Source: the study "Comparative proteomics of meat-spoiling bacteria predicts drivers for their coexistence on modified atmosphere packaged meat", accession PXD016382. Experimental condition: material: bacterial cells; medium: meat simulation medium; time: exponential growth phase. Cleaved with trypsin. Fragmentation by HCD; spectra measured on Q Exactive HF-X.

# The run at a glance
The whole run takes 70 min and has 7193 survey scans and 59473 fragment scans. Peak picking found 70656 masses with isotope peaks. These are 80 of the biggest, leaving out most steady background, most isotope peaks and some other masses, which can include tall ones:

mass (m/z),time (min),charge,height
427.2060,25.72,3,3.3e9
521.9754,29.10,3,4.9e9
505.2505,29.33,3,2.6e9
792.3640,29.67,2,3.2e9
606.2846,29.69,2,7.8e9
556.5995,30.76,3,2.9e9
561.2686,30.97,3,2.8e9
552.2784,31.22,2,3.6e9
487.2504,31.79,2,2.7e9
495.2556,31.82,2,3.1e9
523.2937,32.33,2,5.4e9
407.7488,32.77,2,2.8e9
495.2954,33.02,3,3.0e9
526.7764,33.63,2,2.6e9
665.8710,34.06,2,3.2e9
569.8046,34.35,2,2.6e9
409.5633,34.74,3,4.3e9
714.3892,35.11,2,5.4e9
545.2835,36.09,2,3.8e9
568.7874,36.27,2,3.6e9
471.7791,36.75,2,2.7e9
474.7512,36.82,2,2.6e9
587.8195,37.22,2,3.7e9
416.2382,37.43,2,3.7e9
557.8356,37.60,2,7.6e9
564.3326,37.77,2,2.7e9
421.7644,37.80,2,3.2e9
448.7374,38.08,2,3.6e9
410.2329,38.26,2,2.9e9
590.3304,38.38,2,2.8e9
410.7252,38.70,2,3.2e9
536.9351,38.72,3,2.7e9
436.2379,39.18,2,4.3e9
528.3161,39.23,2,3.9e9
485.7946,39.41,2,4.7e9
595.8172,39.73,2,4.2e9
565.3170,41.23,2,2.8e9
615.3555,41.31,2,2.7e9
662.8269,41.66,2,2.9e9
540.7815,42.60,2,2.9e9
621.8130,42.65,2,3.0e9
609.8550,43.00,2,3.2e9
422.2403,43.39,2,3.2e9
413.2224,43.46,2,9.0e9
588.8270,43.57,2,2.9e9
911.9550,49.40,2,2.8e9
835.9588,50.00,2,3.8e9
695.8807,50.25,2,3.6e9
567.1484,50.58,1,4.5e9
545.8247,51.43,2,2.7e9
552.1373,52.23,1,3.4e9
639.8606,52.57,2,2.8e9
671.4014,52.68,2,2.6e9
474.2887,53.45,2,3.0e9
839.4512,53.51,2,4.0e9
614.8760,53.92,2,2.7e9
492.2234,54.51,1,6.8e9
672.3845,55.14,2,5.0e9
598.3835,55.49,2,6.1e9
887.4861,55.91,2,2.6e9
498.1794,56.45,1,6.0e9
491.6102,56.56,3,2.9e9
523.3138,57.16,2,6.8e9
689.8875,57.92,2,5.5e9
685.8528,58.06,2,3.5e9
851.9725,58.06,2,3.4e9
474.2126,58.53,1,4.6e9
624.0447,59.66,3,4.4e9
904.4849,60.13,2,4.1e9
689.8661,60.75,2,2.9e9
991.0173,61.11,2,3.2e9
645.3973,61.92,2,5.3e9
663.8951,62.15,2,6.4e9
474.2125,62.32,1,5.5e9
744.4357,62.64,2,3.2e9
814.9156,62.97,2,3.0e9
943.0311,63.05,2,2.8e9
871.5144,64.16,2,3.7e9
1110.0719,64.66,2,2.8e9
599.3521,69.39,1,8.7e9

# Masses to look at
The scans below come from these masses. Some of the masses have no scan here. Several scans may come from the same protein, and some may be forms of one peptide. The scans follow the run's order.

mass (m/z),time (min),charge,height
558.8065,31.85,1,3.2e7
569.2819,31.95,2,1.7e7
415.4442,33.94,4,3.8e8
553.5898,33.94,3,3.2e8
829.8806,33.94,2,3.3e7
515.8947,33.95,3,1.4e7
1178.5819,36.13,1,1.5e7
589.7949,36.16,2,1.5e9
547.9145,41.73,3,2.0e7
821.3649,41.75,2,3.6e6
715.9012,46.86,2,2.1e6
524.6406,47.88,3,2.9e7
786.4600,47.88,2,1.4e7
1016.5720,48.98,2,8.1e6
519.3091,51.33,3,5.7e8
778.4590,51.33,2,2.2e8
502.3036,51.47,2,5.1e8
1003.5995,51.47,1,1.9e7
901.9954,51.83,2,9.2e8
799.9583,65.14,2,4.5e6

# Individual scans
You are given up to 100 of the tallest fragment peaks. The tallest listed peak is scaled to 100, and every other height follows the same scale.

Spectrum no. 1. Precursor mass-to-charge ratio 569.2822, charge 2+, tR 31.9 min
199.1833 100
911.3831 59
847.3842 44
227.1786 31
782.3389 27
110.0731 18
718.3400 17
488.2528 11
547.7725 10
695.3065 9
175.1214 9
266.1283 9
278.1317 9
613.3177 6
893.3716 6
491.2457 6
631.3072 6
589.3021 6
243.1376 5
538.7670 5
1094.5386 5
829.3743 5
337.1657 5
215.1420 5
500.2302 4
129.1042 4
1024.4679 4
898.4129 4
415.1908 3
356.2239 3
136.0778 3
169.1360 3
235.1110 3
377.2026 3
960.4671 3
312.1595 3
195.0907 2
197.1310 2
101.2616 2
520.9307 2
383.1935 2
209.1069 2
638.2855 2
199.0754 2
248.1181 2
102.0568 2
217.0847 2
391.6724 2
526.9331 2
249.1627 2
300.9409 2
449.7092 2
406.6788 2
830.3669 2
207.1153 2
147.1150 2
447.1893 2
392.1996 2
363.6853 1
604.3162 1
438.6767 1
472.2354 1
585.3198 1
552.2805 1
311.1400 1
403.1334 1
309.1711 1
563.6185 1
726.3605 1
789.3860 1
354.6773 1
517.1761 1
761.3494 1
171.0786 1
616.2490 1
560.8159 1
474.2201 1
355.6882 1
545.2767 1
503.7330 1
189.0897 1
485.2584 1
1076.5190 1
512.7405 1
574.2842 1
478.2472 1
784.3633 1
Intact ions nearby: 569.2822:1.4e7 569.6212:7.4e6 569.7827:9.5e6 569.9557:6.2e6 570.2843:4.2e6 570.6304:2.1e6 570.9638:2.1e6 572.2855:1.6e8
Peak assignments: 102.06 (imm. E) | 175.12 (y1+) | 189.09 (internal ES-CO) | 199.08 (internal ES-H2O) | 199.18 (a2+) | 215.14 (internal IE-CO) | 217.08 (internal ES) | 227.18 (b2+) | 243.14 (internal IE) | 278.13 (y2+) | 356.22 (b3+) | 377.20 (y3+) | 391.67 (y7++) | 447.19 (y8-H2O++) | 474.22 (y4-NH3+) | 491.25 (y4+) | 503.73 (y9-H2O++) | 512.74 (y9++) | 574.28 (y5-CH4SO+) | 631.31 (y6-CH4SO+) | 638.29 (y5+) | 695.31 (y6+) | 718.34 (y7-CH4SO+) | 782.34 (y7+) | 847.38 (y8-CH4SO+) | 893.37 (y8-H2O+) | 911.38 (y8+) | 960.47 (y9-CH4SO+) | 1024.47 (y9+)
Peptide call: LIESGM(ox)NVCR
Posterior probability: 0.99
Other candidates: none in contention
Source protein: Pyruvate kinase (pyk, A0A2R8A0K1)

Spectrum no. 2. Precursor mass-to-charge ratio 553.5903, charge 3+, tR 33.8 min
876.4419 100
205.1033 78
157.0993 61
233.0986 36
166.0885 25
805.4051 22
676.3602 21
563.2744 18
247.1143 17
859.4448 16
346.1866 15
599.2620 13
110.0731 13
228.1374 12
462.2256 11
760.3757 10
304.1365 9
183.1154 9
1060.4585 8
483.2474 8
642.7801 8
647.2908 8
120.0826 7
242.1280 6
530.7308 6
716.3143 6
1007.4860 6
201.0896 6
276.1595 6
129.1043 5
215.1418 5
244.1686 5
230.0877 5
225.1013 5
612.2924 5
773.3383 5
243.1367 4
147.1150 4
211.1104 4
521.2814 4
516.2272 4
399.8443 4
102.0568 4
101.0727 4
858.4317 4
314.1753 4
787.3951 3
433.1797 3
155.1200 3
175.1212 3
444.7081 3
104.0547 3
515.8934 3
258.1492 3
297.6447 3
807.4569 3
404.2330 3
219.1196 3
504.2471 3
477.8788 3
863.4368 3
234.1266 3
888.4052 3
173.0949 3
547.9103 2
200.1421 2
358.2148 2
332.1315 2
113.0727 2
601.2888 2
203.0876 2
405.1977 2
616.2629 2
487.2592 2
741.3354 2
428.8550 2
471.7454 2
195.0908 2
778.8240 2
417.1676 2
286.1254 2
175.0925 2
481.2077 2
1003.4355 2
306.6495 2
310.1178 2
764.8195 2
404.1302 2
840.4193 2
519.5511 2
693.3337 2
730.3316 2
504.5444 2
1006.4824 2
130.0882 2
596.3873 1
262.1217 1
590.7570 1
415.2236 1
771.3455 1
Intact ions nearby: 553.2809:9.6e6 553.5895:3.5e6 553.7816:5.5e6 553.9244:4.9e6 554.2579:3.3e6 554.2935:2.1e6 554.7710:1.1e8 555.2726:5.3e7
Peak assignments: 102.06 (imm. E) | 110.07 (imm. H) | 120.08 (imm. F) | 175.12 (y1+) | 200.14 (a2+) | 211.11 (b2-NH3+) | 228.14 (b2+) | 242.13 (y4++) | 297.64 (y5-H2O++) | 306.65 (y5++) | 310.12 (internal HGD) | 346.19 (y3+) | 428.86 (y11+++) | 444.71 (y7++) | 477.88 (y12+++) | 483.25 (y4+) | 515.89 (y13+++) | 516.23 (y13+++ iso1) | 530.73 (y9++) | 547.91 (prec-NH3+++) | 599.26 (y10++) | 612.29 (y5+) | 642.78 (y11++) | 716.31 (y12++) | 741.34 (y6+) | 764.82 (y13-NH3++) | 771.35 (b7+) | 773.34 (y13++) | 888.41 (y7+) | 1003.44 (y8+) | 1060.46 (y9+)
Peptide call: LNFSHGDFEEHGNR
Posterior probability: 0.99
Other candidates: none in contention
Source protein: Pyruvate kinase (pyk, A0A2R8A0K1)
Probably mixed in: VM(ox)VIC(cam)ENPK, 2+, precursor 553.28. Ions: 147.12 (y1+) | 244.17 (y2+) | 247.11 (b2+) | 358.21 (y3+) | 487.26 (y4+) | 647.29 (y5+) | 760.38 (y6+) | 859.44 (y7+) | 1006.48 (y8+)

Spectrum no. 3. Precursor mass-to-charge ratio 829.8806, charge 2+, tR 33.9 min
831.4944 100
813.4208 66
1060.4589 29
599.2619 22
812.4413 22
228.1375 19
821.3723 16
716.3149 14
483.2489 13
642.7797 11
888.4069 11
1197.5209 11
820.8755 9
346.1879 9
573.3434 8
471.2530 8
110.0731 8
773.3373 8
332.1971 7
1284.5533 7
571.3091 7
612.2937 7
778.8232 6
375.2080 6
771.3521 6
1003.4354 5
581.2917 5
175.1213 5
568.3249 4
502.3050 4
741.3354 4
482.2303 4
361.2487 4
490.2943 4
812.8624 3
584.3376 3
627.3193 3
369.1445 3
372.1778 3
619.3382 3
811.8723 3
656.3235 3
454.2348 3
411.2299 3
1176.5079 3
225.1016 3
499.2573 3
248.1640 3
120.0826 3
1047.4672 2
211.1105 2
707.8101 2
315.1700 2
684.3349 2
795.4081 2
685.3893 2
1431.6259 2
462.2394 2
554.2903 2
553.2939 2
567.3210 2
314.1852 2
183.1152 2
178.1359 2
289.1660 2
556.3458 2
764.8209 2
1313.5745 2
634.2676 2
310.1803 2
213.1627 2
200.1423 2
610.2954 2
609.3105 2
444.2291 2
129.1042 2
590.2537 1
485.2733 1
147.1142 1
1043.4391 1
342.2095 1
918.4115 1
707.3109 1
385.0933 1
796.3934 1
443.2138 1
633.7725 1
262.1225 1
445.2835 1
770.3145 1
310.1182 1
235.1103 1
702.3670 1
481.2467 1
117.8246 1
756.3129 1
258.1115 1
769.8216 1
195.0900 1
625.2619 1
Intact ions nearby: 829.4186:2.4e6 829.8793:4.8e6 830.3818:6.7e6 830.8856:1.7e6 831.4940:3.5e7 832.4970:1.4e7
The same neutral mass as scan 2, at another charge and at about the same time. Recurring here: that scan's y6+, y7+, y8+, y9+, y10++, y11++, y12++ and y13++.
Peak assignments: 110.07 (imm. H) | 120.08 (imm. F) | 175.12 (y1+) | 195.09 (internal HG) | 200.14 (a2+) | 211.11 (b2-NH3+) | 225.10 (internal SH) | 228.14 (b2+) | 235.11 (internal FS) | 262.12 (internal NF) | 289.17 (y2+) | 310.12 (internal HGD) | 346.19 (y3+) | 375.21 (b3+) | 444.23 (b4-H2O+) | 462.24 (b4+) | 483.25 (y4+) | 581.29 (b5-H2O+) | 590.25 (y10-H2O++) | 599.26 (y10++) | 612.29 (y5+) | 633.77 (y11-H2O++) | 634.27 (y11-NH3++) | 642.78 (y11++) | 656.32 (b6+) | 707.31 (y12-H2O++) | 707.81 (y12-H2O++ iso1) | 716.31 (y12++) | 741.34 (y6+) | 764.82 (y13-NH3++) | 771.35 (b7+) | 773.34 (y13++) | 820.88 (prec-H2O++) | 821.37 (prec-NH3++) | 888.41 (y7+) | 1003.44 (y8+) | 1043.44 (y9-NH3+) | 1047.47 (b9+) | 1060.46 (y9+) | 1176.51 (b10+) | 1197.52 (y10+) | 1284.55 (y11+) | 1313.57 (b11+) | 1431.63 (y12+)
Peptide call: LNFSHGDFEEHGNR
Posterior probability: 0.99
Other candidates: none in contention
Source protein: Pyruvate kinase (pyk, A0A2R8A0K1)

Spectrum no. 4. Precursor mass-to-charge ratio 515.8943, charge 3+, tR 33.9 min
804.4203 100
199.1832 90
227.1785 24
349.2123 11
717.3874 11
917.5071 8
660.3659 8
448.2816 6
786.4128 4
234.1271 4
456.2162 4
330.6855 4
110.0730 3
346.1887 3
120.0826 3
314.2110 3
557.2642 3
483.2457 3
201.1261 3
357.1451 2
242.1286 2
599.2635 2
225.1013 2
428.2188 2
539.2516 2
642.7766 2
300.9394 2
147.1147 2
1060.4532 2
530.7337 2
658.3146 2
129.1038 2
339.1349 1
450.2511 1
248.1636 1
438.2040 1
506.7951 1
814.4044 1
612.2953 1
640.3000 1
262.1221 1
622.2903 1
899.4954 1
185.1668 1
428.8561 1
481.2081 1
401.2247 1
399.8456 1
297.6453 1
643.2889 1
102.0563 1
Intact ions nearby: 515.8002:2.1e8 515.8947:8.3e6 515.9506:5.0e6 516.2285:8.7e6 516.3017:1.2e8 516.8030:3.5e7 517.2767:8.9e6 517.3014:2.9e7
Against scan 3, the neutral mass is about 113.09 Da lighter. The two peak together, so the shorter may have broken off the longer in the ion source. Recurring here: that scan's y3+, y4+, y5+, y9+, y10++ and y11++. Shifted by that mass: that scan's b3+ to 262.12 (b2+ here).
Peak assignments: 102.06 (imm. E) | 110.07 (imm. H) | 120.08 (imm. F) | 234.13 (a2+) | 242.13 (y4++) | 262.12 (b2+) | 297.65 (y5-H2O++) | 346.19 (y3+) | 399.85 (y10+++) | 428.86 (y11+++) | 483.25 (y4+) | 530.73 (y9++) | 599.26 (y10++) | 612.30 (y5+) | 642.78 (y11++) | 1060.45 (y9+)
Peptide call: NFSHGDFEEHGNR
Posterior probability: 0.90
Other candidates: none in contention
Source protein: Pyruvate kinase (pyk, A0A2R8A0K1)

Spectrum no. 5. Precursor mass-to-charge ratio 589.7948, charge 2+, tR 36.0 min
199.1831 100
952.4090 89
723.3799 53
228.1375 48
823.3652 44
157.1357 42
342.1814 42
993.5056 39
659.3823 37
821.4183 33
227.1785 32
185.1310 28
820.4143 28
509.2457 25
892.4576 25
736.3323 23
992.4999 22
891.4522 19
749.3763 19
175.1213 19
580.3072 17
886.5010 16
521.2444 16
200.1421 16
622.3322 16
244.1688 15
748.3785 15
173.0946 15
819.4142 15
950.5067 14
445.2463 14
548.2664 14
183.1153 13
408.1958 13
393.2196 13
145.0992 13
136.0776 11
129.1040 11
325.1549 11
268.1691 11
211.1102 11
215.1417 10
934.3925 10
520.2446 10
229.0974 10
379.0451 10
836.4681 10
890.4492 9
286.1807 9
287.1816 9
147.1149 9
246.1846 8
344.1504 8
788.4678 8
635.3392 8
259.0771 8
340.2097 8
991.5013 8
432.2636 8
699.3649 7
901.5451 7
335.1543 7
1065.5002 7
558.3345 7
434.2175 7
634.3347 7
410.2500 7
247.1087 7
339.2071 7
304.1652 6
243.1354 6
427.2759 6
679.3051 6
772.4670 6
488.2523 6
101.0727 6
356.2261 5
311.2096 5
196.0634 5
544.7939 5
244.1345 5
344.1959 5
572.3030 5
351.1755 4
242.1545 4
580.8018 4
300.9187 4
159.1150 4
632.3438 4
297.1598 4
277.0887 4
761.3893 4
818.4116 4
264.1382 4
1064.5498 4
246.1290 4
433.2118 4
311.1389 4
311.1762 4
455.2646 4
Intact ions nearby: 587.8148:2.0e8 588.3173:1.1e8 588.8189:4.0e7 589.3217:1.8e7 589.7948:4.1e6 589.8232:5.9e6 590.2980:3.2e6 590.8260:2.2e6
Against scan 1, the neutral mass is about 41.03 Da heavier. Recurring here: scan 1's b2+, b3+ and y1+. Moved by the same mass: that scan's y5+ to 679.31, y6+ to 736.33, y7+ to 823.37, y8+ to 952.41, y9+ to 1065.50.
Peak assignments: 175.12 (y1+) | 199.18 (a2+) | 227.18 (b2+) | 335.15 (y2+) | 356.23 (b3+) | 548.27 (y4+) | 679.31 (y5+) | 736.33 (y6+) | 823.37 (y7+) | 934.39 (y8-H2O+) | 952.41 (y8+) | 1065.50 (y9+)
Peptide call: LIESGMNVC(cam)R
Posterior probability: 0.99
Other candidates: none in contention
Source protein: Pyruvate kinase (pyk, A0A2R8A0K1)
Probably mixed in: LNNITITGGM(ox)K, 2+, precursor 589.32. Ions: 147.11 (y1+) | 228.14 (b2+) | 342.18 (b3+) | 351.18 (y3+) | 408.20 (y4+) | 455.26 (b4+) | 509.25 (y5+) | 622.33 (y6+) | 723.38 (y7+) | 836.47 (y8+) | 950.51 (y9+) | 1064.55 (y10+)

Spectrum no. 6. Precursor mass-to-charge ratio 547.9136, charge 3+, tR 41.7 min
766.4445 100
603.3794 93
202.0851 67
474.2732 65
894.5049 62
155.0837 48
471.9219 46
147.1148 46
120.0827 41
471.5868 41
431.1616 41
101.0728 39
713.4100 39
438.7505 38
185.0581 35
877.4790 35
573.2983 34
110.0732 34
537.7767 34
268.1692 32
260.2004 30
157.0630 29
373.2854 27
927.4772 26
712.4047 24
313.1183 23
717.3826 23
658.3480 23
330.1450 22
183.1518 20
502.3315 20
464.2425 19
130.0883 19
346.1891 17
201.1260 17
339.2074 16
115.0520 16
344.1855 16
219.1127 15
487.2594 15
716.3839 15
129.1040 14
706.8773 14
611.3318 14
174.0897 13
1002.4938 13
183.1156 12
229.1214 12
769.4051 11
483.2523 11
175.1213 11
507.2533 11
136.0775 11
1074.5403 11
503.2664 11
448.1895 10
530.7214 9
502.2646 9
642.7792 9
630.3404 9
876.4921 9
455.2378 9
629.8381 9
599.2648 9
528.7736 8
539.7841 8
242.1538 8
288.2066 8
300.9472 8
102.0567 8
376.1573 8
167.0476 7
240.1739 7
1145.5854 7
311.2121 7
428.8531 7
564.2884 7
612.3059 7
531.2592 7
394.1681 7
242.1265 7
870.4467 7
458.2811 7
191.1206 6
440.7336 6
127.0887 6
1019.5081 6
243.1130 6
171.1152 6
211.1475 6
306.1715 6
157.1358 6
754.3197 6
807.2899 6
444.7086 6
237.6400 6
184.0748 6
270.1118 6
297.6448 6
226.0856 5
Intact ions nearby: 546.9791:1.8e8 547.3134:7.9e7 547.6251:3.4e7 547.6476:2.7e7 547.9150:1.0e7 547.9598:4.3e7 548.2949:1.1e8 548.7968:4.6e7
Peak assignments: 102.06 (imm. E) | 110.07 (imm. H) | 120.08 (imm. F) | 175.12 (y1+) | 183.12 (a2+) | 242.13 (y4++) | 297.64 (y5-H2O++) | 346.19 (y3+) | 428.85 (y11+++) | 444.71 (y7++) | 483.25 (y4+) | 530.72 (y9++) | 599.26 (y10++) | 642.78 (y11++) | 754.32 (b7+)
Peptide call: LN(-nh3)FSHGDFEEHGNR
Posterior probability: 0.35
Other candidates: another sequence or form 0.65
Source protein: Pyruvate kinase (pyk, A0A2R8A0K1), if the peptide is right

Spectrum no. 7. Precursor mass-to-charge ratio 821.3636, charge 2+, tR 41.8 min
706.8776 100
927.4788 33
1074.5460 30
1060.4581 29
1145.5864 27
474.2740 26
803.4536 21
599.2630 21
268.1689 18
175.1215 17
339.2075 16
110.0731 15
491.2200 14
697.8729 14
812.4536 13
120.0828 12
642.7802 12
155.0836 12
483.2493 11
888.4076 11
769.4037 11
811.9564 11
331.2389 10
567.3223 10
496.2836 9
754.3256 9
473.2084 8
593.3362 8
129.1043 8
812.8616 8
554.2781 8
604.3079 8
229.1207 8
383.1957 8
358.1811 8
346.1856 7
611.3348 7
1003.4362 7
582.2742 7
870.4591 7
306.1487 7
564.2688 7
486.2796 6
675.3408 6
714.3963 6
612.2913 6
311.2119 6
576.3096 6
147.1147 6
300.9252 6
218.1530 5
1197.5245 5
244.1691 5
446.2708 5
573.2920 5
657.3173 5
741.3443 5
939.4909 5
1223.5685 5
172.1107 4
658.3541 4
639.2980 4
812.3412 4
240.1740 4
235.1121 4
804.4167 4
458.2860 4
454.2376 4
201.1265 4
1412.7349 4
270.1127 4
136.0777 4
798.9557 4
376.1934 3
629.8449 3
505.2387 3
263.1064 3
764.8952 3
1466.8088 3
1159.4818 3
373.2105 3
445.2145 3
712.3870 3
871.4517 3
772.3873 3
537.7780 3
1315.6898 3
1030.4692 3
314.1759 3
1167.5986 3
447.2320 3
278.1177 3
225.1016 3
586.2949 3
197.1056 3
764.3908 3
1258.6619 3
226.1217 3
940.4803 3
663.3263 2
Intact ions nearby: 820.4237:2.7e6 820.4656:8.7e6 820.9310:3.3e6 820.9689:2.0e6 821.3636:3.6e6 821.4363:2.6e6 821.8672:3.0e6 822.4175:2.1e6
Against scan 3, this peptide measures about 17.03 Da lighter. Shared peaks include that scan's y5+, y6+, y7+, y8+, y9+, y10+, y10++ and y11++. Shifted by that mass: that scan's b3+ to 358.18, b4+ to 445.21, b6+ to 639.30, b7+ to 754.33, b10+ to 1159.48.
Peak assignments: 110.07 (imm. H) | 120.08 (imm. F) | 175.12 (y1+) | 346.19 (y3+) | 358.18 (b3+) | 445.21 (b4+) | 483.25 (y4+) | 554.28 (a5+) | 564.27 (b5-H2O+) | 582.27 (b5+) | 599.26 (y10++) | 612.29 (y5+) | 639.30 (b6+) | 642.78 (y11++) | 741.34 (y6+) | 754.33 (b7+) | 888.41 (y7+) | 1003.44 (y8+) | 1060.46 (y9+) | 1159.48 (b10+) | 1197.52 (y10+)
Peptide call: LN(-nh3)FSHGDFEEHGNR
Posterior probability: 0.70
Other candidates: another sequence or form 0.30
Source protein: Pyruvate kinase (pyk, A0A2R8A0K1), if the peptide is right

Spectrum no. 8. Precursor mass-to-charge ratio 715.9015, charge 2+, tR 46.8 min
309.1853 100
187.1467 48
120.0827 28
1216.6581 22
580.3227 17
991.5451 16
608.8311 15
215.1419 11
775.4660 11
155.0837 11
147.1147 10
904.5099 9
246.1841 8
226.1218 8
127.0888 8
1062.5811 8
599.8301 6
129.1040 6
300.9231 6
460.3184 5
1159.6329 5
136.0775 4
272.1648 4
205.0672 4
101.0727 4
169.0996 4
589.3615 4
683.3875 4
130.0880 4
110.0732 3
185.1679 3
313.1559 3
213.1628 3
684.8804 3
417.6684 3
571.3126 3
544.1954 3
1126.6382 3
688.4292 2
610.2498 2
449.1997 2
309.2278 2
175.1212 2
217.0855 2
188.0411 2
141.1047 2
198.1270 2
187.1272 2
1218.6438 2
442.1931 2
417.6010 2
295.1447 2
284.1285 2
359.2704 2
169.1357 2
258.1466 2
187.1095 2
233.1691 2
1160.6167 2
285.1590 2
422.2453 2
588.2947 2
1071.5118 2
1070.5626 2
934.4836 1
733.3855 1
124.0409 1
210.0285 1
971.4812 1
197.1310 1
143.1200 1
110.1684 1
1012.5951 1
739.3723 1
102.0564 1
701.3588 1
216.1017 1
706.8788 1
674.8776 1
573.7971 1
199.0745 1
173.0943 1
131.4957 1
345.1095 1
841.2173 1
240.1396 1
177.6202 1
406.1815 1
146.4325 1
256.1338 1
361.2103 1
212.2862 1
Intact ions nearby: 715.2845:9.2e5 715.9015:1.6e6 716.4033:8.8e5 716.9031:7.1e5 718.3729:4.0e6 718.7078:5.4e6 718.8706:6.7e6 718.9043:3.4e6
Peak assignments: 102.06 (imm. E) | 127.09 (internal GP-CO) | 129.10 (y1-H2O+) | 130.09 (y1-NH3+) | 141.10 (internal PA-CO) | 147.11 (y1+) | 155.08 (internal GP) | 169.10 (internal PA) | 185.17 (internal LV-CO) | 187.11 (internal SV) | 187.15 (a2+) | 197.13 (b2-H2O+) | 199.07 (internal SE-H2O) | 213.16 (internal LV) | 215.14 (b2+) | 217.09 (internal SE) | 226.12 (internal GPA) | 246.18 (y2+) | 256.13 (internal PAS) | 272.16 (b3+) | 313.16 (internal GPAS) | 359.27 (y3+) | 422.25 (b5-H2O+) | 460.32 (y4+) | 571.31 (y11-H2O++) | 580.32 (y11++) | 589.36 (y5+) | 599.83 (y12-H2O++) | 608.83 (y12++) | 688.43 (y6+) | 775.47 (y7+) | 904.51 (y8+) | 971.48 (b10+) | 991.55 (y9+) | 1062.58 (y10+) | 1159.63 (y11+) | 1216.66 (y12+)
Peptide call: TIGPASESVETLVK
Posterior probability: 0.99
Other candidates: none in contention
Source protein: Pyruvate kinase (pyk, A0A2R8A0K1)

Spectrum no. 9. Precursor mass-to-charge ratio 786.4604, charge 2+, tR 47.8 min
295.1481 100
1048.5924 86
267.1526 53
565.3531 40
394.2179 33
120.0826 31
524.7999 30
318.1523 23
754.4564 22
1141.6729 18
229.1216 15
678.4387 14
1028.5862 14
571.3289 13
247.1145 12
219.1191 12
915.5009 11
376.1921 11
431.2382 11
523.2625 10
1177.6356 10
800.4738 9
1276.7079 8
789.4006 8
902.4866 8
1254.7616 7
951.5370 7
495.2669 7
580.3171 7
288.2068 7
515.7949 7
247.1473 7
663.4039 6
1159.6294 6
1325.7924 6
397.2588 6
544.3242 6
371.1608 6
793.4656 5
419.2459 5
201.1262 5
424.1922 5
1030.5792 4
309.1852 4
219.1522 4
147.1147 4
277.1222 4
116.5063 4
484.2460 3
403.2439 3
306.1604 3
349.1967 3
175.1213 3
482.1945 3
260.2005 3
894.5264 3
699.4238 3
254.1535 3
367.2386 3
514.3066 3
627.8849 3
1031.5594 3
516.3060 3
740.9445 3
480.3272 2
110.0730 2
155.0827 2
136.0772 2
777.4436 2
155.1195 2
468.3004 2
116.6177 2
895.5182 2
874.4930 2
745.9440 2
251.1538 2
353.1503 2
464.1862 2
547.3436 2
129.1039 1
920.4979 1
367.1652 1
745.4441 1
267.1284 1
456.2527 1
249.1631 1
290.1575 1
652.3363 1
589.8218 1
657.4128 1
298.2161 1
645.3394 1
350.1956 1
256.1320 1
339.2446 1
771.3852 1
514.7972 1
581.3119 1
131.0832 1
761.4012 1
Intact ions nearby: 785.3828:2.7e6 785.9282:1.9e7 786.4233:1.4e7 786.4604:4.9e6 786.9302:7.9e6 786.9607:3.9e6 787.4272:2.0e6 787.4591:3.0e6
Peak assignments: 175.12 (y1+) | 219.12 (a2+) | 247.11 (b2+) | 254.15 (b3-CH4SO+) | 288.21 (y2+) | 290.16 (a3+) | 298.22 (internal AIL) | 318.15 (b3+) | 367.24 (b4-CH4SO+) | 403.24 (a4+) | 431.24 (b4+) | 480.33 (b5-CH4SO+) | 514.31 (y4+) | 514.80 (y9++) | 544.32 (b5+) | 571.33 (y5+) | 627.88 (y11++) | 657.41 (b6+) | 663.40 (y12++) | 699.42 (y6+) | 754.46 (prec-CH4SO++) | 777.44 (prec-H2O++) | 800.47 (y7+) | 915.50 (y8+) | 1028.59 (y9+) | 1141.67 (y10+) | 1254.76 (y11+) | 1325.79 (y12+)
Peptide call: M(ox)VAILLDTKGPEIR
Posterior probability: 0.90
Other candidates: none in contention
Source protein: Pyruvate kinase (pyk, A0A2R8A0K1)
Probably mixed in: FFVEPGTDIPAHIK, 2+, precursor 785.93. Ions: 147.11 (y1+) | 260.20 (y2+) | 295.15 (b2+) | 394.22 (b3+) | 397.26 (y3+) | 468.30 (y4+) | 523.26 (b4+) | 565.35 (y5+) | 678.44 (y6+) | 793.47 (y7+) | 951.54 (y9+) | 1048.59 (y10+) | 1177.64 (y11+) | 1276.71 (y12+)

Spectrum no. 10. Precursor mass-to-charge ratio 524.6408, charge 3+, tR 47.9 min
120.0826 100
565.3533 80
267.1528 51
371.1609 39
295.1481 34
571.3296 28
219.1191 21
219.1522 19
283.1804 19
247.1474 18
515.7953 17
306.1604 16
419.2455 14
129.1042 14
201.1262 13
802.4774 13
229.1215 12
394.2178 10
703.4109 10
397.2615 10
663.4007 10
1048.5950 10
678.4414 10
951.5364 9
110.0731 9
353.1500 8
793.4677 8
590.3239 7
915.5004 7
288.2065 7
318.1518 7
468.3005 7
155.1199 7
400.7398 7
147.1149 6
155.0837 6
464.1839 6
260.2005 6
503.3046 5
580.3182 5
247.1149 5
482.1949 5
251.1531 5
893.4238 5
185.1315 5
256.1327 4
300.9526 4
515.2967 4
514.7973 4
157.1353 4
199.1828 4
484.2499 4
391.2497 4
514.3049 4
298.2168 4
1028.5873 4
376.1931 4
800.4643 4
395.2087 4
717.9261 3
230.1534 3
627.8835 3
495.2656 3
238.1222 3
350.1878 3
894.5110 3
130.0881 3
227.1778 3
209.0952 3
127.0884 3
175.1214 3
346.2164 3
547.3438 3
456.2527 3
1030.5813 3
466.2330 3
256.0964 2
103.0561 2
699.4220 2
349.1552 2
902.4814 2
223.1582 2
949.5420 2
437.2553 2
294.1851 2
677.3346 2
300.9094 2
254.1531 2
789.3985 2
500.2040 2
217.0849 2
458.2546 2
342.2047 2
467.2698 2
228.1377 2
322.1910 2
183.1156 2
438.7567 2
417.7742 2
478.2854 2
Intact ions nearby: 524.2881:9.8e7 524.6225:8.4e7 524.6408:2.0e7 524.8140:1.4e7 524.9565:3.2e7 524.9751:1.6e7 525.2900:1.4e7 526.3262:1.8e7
Same neutral mass as scan 9, at another charge and at about the same time. Recurring here: that scan's y4+, y5+, y6+, y8+, y9+, y9++, y11++ and y12++.
Peak assignments: 175.12 (y1+) | 183.12 (b2-CH4SO+) | 219.12 (a2+) | 247.11 (b2+) | 254.15 (b3-CH4SO+) | 288.21 (y2+) | 318.15 (b3+) | 400.74 (y7++) | 458.25 (y8++) | 503.30 (prec-CH4SO+++) | 514.30 (y4+) | 514.80 (y9++) | 515.30 (y9++ iso1) | 571.33 (y5+) | 627.88 (y11++) | 663.40 (y12++) | 699.42 (y6+) | 915.50 (y8+) | 1028.59 (y9+)
Peptide call: M(ox)VAILLDTKGPEIR
Posterior probability: 0.90
Other candidates: none in contention
Source protein: Pyruvate kinase (pyk, A0A2R8A0K1)
Probably mixed in: VFVIGESGLK, 2+, precursor 524.81. Ions: 147.11 (y1+) | 247.15 (b2+) | 260.20 (y2+) | 346.22 (b3+) | 590.32 (y6+) | 703.41 (y7+) | 802.48 (y8+) | 949.54 (y9+)

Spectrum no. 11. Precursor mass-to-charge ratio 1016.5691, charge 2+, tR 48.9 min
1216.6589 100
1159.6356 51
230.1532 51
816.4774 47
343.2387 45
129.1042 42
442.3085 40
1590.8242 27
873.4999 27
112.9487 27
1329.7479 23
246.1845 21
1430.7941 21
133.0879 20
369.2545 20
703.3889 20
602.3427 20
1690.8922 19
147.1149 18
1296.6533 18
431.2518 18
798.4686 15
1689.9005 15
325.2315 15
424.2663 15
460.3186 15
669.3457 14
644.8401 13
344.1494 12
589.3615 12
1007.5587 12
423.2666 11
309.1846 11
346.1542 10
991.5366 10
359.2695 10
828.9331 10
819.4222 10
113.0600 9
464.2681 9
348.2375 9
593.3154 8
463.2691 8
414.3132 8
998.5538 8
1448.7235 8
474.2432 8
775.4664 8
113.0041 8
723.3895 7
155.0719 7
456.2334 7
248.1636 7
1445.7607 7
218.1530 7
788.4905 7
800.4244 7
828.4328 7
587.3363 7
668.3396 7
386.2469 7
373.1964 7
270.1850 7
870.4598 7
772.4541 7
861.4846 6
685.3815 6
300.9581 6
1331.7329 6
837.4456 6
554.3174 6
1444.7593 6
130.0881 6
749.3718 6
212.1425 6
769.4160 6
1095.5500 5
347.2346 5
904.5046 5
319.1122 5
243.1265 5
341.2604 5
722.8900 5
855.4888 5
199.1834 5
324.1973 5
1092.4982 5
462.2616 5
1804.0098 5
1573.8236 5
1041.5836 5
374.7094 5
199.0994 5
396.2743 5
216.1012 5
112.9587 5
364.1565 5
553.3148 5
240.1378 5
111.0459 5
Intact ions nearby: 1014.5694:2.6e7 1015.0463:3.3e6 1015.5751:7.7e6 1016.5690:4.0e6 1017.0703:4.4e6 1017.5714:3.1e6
Compared with scan 8, the neutral mass is about 601.34 Da heavier. The peaks in common include scan 8's y3+, y4+, y5+, y7+, y8+, y9+, y11+ and y12+. Moved by the same mass: scan 8's b2+ to 816.48 (b7+ here), b3+ to 873.50 (b8+ here).
Peak assignments: 129.10 (y1-H2O+) | 130.09 (y1-NH3+) | 147.11 (y1+) | 212.14 (b2-H2O+) | 230.15 (b2+) | 246.18 (y2+) | 325.23 (b3-H2O+) | 341.26 (y3-H2O+) | 343.24 (b3+) | 359.27 (y3+) | 373.20 (internal IVC(cam)) | 414.31 (a4+) | 442.31 (b4+) | 460.32 (y4+) | 474.24 (internal IVC(cam)T) | 589.36 (y5+) | 602.34 (b5+) | 685.38 (b6-H2O+) | 703.39 (b6+) | 775.47 (y7+) | 798.47 (b7-H2O+) | 816.48 (b7+) | 828.43 (b16-H2O++) | 828.93 (b16-H2O++ iso1) | 855.49 (b8-H2O+) | 873.50 (b8+) | 904.50 (y8+) | 991.54 (y9+) | 1007.56 (prec-H2O++) | 1041.58 (b10+) | 1159.64 (y11+) | 1216.66 (y12+) | 1329.75 (y13+) | 1430.79 (y14+) | 1590.82 (y15+) | 1689.90 (y16+) | 1690.89 (y16+ iso1)
Peptide call: TKIVC(cam)TIGPASESVETLVK
Posterior probability: 0.99
Other candidates: none in contention
Source protein: Pyruvate kinase (pyk, A0A2R8A0K1)

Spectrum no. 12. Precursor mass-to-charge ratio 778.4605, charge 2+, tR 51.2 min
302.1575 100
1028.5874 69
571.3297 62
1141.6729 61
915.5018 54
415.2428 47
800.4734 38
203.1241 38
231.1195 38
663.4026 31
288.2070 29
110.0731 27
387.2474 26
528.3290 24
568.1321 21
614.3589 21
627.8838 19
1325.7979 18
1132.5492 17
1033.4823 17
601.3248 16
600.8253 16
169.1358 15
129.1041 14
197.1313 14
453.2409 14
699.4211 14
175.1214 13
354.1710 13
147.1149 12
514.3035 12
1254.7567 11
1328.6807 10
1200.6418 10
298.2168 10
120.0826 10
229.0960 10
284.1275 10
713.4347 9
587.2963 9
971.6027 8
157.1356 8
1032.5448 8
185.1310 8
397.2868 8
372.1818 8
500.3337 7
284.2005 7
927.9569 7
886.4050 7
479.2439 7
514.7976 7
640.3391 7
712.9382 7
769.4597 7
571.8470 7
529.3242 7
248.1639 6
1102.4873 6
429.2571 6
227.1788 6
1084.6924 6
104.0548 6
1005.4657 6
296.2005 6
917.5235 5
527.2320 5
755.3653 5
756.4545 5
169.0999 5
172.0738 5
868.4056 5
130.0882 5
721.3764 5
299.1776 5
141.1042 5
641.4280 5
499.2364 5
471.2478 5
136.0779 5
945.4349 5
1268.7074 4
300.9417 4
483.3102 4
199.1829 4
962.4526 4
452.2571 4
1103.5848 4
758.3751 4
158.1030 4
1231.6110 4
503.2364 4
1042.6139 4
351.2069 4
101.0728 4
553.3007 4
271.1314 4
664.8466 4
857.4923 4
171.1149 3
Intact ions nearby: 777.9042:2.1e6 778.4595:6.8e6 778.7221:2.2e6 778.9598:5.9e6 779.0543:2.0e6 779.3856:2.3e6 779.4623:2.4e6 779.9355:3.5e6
Against scan 10, the neutral mass is about 15.99 Da lighter. The peaks in common include scan 10's y4+, y5+, y6+, y8+, y9+, y9++, y11++ and y12++. Moved by the same mass: scan 10's b2+ to 231.12, b3+ to 302.16.
Peak assignments: 104.05 (imm. M) | 157.14 (internal AI-CO) | 171.11 (internal VA) | 175.12 (y1+) | 185.13 (internal AI) | 199.18 (internal IL-CO) | 203.12 (a2+) | 227.18 (internal IL) | 231.12 (b2+) | 284.13 (internal GPE) | 284.20 (internal VAI) | 288.21 (y2+) | 298.22 (internal AIL) | 302.16 (b3+) | 387.25 (a4+) | 397.29 (internal VAIL) | 415.24 (b4+) | 500.33 (a5+) | 514.30 (y4+) | 514.80 (y9++) | 528.33 (b5+) | 571.33 (y5+) | 627.88 (y11++) | 663.40 (y12++) | 699.42 (y6+) | 712.94 (y13++) | 713.43 (y13++ iso1) | 769.46 (prec-H2O++) | 800.47 (y7+) | 857.49 (b8+) | 915.50 (y8+) | 1028.59 (y9+) | 1042.61 (b10+) | 1141.67 (y10+) | 1254.76 (y11+) | 1268.71 (b12+) | 1325.80 (y12+)
Peptide call: MVAILLDTKGPEIR
Posterior probability: 0.99
Other candidates: none in contention
Source protein: Pyruvate kinase (pyk, A0A2R8A0K1)

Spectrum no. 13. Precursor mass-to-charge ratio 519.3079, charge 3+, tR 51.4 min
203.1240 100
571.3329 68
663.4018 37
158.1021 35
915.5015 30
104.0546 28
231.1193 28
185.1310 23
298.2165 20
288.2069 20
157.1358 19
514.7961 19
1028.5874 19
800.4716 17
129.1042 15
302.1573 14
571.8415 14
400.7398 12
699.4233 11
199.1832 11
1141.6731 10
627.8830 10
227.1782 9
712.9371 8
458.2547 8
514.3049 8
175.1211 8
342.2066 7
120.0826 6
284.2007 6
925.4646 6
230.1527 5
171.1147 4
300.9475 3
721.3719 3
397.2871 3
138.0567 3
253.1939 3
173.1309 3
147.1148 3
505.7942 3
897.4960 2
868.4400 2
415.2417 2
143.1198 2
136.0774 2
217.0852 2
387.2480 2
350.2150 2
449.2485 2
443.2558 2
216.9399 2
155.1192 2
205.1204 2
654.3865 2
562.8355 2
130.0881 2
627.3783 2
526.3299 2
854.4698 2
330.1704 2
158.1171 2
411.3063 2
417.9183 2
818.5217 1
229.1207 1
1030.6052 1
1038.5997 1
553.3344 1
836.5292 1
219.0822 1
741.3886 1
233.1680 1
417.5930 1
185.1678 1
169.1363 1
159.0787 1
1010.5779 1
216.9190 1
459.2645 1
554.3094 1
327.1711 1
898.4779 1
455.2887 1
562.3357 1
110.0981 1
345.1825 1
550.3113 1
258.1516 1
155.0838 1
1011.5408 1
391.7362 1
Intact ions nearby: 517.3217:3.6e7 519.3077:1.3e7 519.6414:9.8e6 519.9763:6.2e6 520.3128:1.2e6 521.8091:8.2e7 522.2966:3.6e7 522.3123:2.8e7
Same neutral mass as scan 12, at another charge and at about the same time. Shared peaks include that scan's y7+, y8+, y9+, y9++, y10+, y11++, y12++ and y13++.
Peak assignments: 104.05 (imm. M) | 143.12 (internal VA-CO) | 155.08 (internal GP) | 157.14 (internal AI-CO) | 171.11 (internal VA) | 175.12 (y1+) | 185.13 (internal AI) | 199.18 (internal IL-CO) | 203.12 (a2+) | 217.09 (internal DT) | 227.18 (internal IL) | 229.12 (internal LD) | 230.15 (internal TK) | 231.12 (b2+) | 284.20 (internal VAI) | 288.21 (y2+) | 298.22 (internal AIL) | 302.16 (b3+) | 327.17 (internal DTK-H2O) | 330.17 (internal LDT) | 342.21 (internal LLD) | 345.18 (internal DTK) | 350.22 (y6++) | 387.25 (a4+) | 391.74 (y7-H2O++) | 397.29 (internal VAIL) | 400.74 (y7++) | 415.24 (b4+) | 443.26 (internal LLDT) | 449.25 (y8-H2O++) | 455.29 (internal ILLD) | 458.25 (y8++) | 505.79 (y9-H2O++) | 514.30 (y4+) | 514.80 (y9++) | 562.34 (y10-H2O++) | 571.33 (y5+) | 627.88 (y11++) | 663.40 (y12++) | 699.42 (y6+) | 712.94 (y13++) | 800.47 (y7+) | 897.50 (y8-H2O+) | 898.48 (y8-NH3+) | 915.50 (y8+) | 1010.58 (y9-H2O+) | 1028.59 (y9+) | 1141.67 (y10+)
Peptide call: MVAILLDTKGPEIR
Posterior probability: 0.99
Other candidates: none in contention
Source protein: Pyruvate kinase (pyk, A0A2R8A0K1)

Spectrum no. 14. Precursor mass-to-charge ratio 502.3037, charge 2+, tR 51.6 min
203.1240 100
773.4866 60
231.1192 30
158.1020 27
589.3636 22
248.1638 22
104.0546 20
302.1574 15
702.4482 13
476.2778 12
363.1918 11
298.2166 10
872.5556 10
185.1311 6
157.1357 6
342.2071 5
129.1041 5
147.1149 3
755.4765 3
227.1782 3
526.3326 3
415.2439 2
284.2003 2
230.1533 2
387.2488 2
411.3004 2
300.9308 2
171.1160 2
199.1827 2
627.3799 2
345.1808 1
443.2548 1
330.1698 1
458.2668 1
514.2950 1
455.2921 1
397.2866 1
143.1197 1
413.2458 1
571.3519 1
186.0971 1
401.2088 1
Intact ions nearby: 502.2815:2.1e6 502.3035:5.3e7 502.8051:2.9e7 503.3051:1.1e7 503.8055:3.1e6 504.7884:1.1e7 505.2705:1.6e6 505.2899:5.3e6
Against scan 13, the neutral mass is about 552.31 Da lighter. The peaks in common include scan 13's b2+, b3+ and b4+. Shifted by that mass: that scan's y6+ to 147.11 (y1+ here), y7+ to 248.16 (y2+ here), y8+ to 363.19 (y3+ here), y9+ to 476.28 (y4+ here), y10+ to 589.36 (y5+ here).
Peak assignments: 104.05 (imm. M) | 129.10 (y1-H2O+) | 143.12 (internal VA-CO) | 147.11 (y1+) | 157.14 (internal AI-CO) | 171.12 (internal VA) | 185.13 (internal AI) | 199.18 (internal IL-CO) | 203.12 (a2+) | 227.18 (internal IL) | 230.15 (y2-H2O+) | 231.12 (b2+) | 248.16 (y2+) | 284.20 (internal VAI) | 298.22 (internal AIL) | 302.16 (b3+) | 330.17 (internal LDT) | 342.21 (internal LLD) | 345.18 (y3-H2O+) | 363.19 (y3+) | 387.25 (y7++) | 397.29 (internal VAIL) | 411.30 (internal AILL) | 415.24 (b4+) | 443.25 (internal LLDT) | 455.29 (internal ILLD) | 458.27 (y4-H2O+) | 476.28 (y4+) | 571.35 (y5-H2O+) | 589.36 (y5+) | 702.45 (y6+) | 755.48 (y7-H2O+) | 773.49 (y7+) | 872.56 (y8+)
Peptide call: MVAILLDTK
Posterior probability: 0.99
Other candidates: none in contention
Source protein: Pyruvate kinase (pyk, A0A2R8A0K1)

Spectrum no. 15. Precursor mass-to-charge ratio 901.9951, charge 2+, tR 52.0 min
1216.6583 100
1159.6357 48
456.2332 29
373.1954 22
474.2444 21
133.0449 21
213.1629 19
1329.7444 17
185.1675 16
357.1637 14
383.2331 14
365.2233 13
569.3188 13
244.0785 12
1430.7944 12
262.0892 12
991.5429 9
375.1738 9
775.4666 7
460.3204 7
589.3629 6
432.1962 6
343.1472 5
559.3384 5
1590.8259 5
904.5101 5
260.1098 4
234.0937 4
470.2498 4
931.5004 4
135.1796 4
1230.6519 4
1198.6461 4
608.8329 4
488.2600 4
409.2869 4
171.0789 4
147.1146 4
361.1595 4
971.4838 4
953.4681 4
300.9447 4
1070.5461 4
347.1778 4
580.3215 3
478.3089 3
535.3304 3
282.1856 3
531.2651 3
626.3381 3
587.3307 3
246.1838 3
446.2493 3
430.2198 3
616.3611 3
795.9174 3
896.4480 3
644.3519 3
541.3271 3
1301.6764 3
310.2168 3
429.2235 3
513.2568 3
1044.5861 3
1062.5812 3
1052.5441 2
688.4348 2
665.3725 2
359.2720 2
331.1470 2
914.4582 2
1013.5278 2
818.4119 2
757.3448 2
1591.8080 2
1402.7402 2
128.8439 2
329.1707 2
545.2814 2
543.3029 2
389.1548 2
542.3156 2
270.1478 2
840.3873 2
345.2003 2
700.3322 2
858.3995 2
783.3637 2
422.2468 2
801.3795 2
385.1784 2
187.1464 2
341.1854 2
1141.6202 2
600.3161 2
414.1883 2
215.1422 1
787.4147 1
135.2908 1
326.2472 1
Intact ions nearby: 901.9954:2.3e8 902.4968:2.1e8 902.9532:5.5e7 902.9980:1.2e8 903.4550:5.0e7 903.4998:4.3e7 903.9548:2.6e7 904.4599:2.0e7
Compared with scan 11, this peptide measures about 229.15 Da lighter. Shared peaks include that scan's y7+, y8+, y9+, y11+, y12+, y13+, y14+ and y15+. Shifted by that mass: scan 11's b4+ to 213.16 (b2+ here), b5+ to 373.20 (b3+ here), b6+ to 474.24 (b4+ here), b7+ to 587.33 (b5+ here), b8+ to 644.35 (b6+ here).
Peak assignments: 133.04 (imm. C(cam)) | 147.11 (y1+) | 185.17 (a2+) | 187.15 (internal TI-CO) | 213.16 (b2+) | 215.14 (internal TI) | 234.09 (internal C(cam)T-CO) | 244.08 (internal C(cam)T-H2O) | 246.18 (y2+) | 260.11 (internal VC(cam)) | 262.09 (internal C(cam)T) | 343.15 (internal VC(cam)T-H2O) | 345.20 (a3+) | 357.16 (internal C(cam)TI-H2O) | 359.27 (y3+) | 361.16 (internal VC(cam)T) | 373.20 (b3+) | 375.17 (internal C(cam)TI) | 385.18 (internal PASE) | 432.20 (internal C(cam)TIG) | 446.25 (a4+) | 456.23 (b4-H2O+) | 460.32 (y4+) | 474.24 (b4+) | 559.34 (a5+) | 569.32 (b5-H2O+) | 580.32 (y11++) | 587.33 (b5+) | 589.36 (y5+) | 600.32 (y12-NH3++) | 608.83 (y12++) | 616.36 (a6+) | 626.34 (b6-H2O+) | 644.35 (b6+) | 665.37 (y13++) | 688.43 (y6+) | 775.47 (y7+) | 795.92 (y15++) | 904.51 (y8+) | 991.54 (y9+) | 1062.58 (y10+) | 1141.62 (y11-H2O+) | 1159.64 (y11+) | 1198.65 (y12-H2O+) | 1216.66 (y12+) | 1329.74 (y13+) | 1430.79 (y14+) | 1590.83 (y15+)
Peptide call: IVC(cam)TIGPASESVETLVK
Posterior probability: 0.99
Other candidates: none in contention
Source protein: Pyruvate kinase (pyk, A0A2R8A0K1)

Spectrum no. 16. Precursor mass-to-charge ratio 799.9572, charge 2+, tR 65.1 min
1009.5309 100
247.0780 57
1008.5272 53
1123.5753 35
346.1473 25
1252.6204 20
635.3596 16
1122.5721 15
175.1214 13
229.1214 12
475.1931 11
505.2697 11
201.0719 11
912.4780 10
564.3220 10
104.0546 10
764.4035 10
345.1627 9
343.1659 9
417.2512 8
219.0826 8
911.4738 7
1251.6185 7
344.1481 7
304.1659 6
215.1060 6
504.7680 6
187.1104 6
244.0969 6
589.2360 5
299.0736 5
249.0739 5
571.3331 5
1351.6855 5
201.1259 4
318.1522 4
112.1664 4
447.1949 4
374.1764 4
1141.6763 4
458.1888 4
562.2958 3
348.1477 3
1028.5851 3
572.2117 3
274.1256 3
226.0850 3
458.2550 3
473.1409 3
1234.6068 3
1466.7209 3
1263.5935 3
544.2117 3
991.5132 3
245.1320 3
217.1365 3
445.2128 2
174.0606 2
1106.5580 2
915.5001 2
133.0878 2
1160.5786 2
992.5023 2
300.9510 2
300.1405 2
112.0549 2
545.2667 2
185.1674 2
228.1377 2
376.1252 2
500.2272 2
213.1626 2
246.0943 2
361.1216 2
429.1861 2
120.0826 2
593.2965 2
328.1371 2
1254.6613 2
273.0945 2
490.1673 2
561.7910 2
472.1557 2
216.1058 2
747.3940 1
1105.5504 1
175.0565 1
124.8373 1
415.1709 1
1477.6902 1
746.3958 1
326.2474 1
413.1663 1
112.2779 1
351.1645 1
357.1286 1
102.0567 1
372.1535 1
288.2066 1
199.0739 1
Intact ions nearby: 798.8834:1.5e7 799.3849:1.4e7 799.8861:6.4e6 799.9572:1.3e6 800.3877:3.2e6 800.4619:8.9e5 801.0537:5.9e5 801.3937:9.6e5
Peak assignments: 102.06 (imm. E) | 104.05 (imm. M) | 175.06 (b1+) | 175.12 (y1+) | 274.13 (b2+) | 288.21 (y2+) | 345.16 (b3+) | 417.25 (y3+) | 458.26 (y8++) | 571.33 (b5+) | 915.50 (y8+) | 1028.59 (b9+) | 1141.68 (y10+)
Peptide call: (carb)-MVAILLDTKGPEIR
Posterior probability: 0.40
Other candidates: another sequence or form 0.60
Source protein: Pyruvate kinase (pyk, A0A2R8A0K1), if the peptide is right

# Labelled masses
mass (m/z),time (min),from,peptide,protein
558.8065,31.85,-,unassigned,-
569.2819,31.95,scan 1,LIESGM(ox)NVCR,pyk
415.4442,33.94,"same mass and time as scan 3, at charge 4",LNFSHGDFEEHGNR,pyk
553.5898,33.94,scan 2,LNFSHGDFEEHGNR,pyk
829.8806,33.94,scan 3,LNFSHGDFEEHGNR,pyk
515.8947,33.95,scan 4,NFSHGDFEEHGNR,pyk
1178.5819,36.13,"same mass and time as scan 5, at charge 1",LIESGMNVC(cam)R,pyk
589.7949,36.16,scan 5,LIESGMNVC(cam)R,pyk
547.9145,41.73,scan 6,LN(-nh3)FSHGDFEEHGNR (only a guess),"pyk, if the peptide is right"
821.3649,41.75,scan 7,LN(-nh3)FSHGDFEEHGNR (uncertain),"pyk, if the peptide is right"
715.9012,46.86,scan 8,TIGPASESVETLVK,pyk
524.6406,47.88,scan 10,M(ox)VAILLDTKGPEIR,pyk
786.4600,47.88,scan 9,M(ox)VAILLDTKGPEIR,pyk
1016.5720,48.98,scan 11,TKIVC(cam)TIGPASESVETLVK,pyk
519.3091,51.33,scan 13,MVAILLDTKGPEIR,pyk
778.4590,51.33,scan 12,MVAILLDTKGPEIR,pyk
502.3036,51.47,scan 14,MVAILLDTK,pyk
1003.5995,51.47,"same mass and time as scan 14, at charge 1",MVAILLDTK,pyk
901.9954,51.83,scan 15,IVC(cam)TIGPASESVETLVK,pyk
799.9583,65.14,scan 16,(carb)-MVAILLDTKGPEIR (only a guess),"pyk, if the peptide is right"

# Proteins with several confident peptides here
- Scans 1, 2, 3, 4, 5, 8, 9, 10, 11, 12, 13, 14 and 15: 8 peptides of Pyruvate kinase (pyk, A0A2R8A0K1). These scans cover residues 4-46 and 60-73 of its 585 residues. Scans 6, 7 and 16 may belong here too.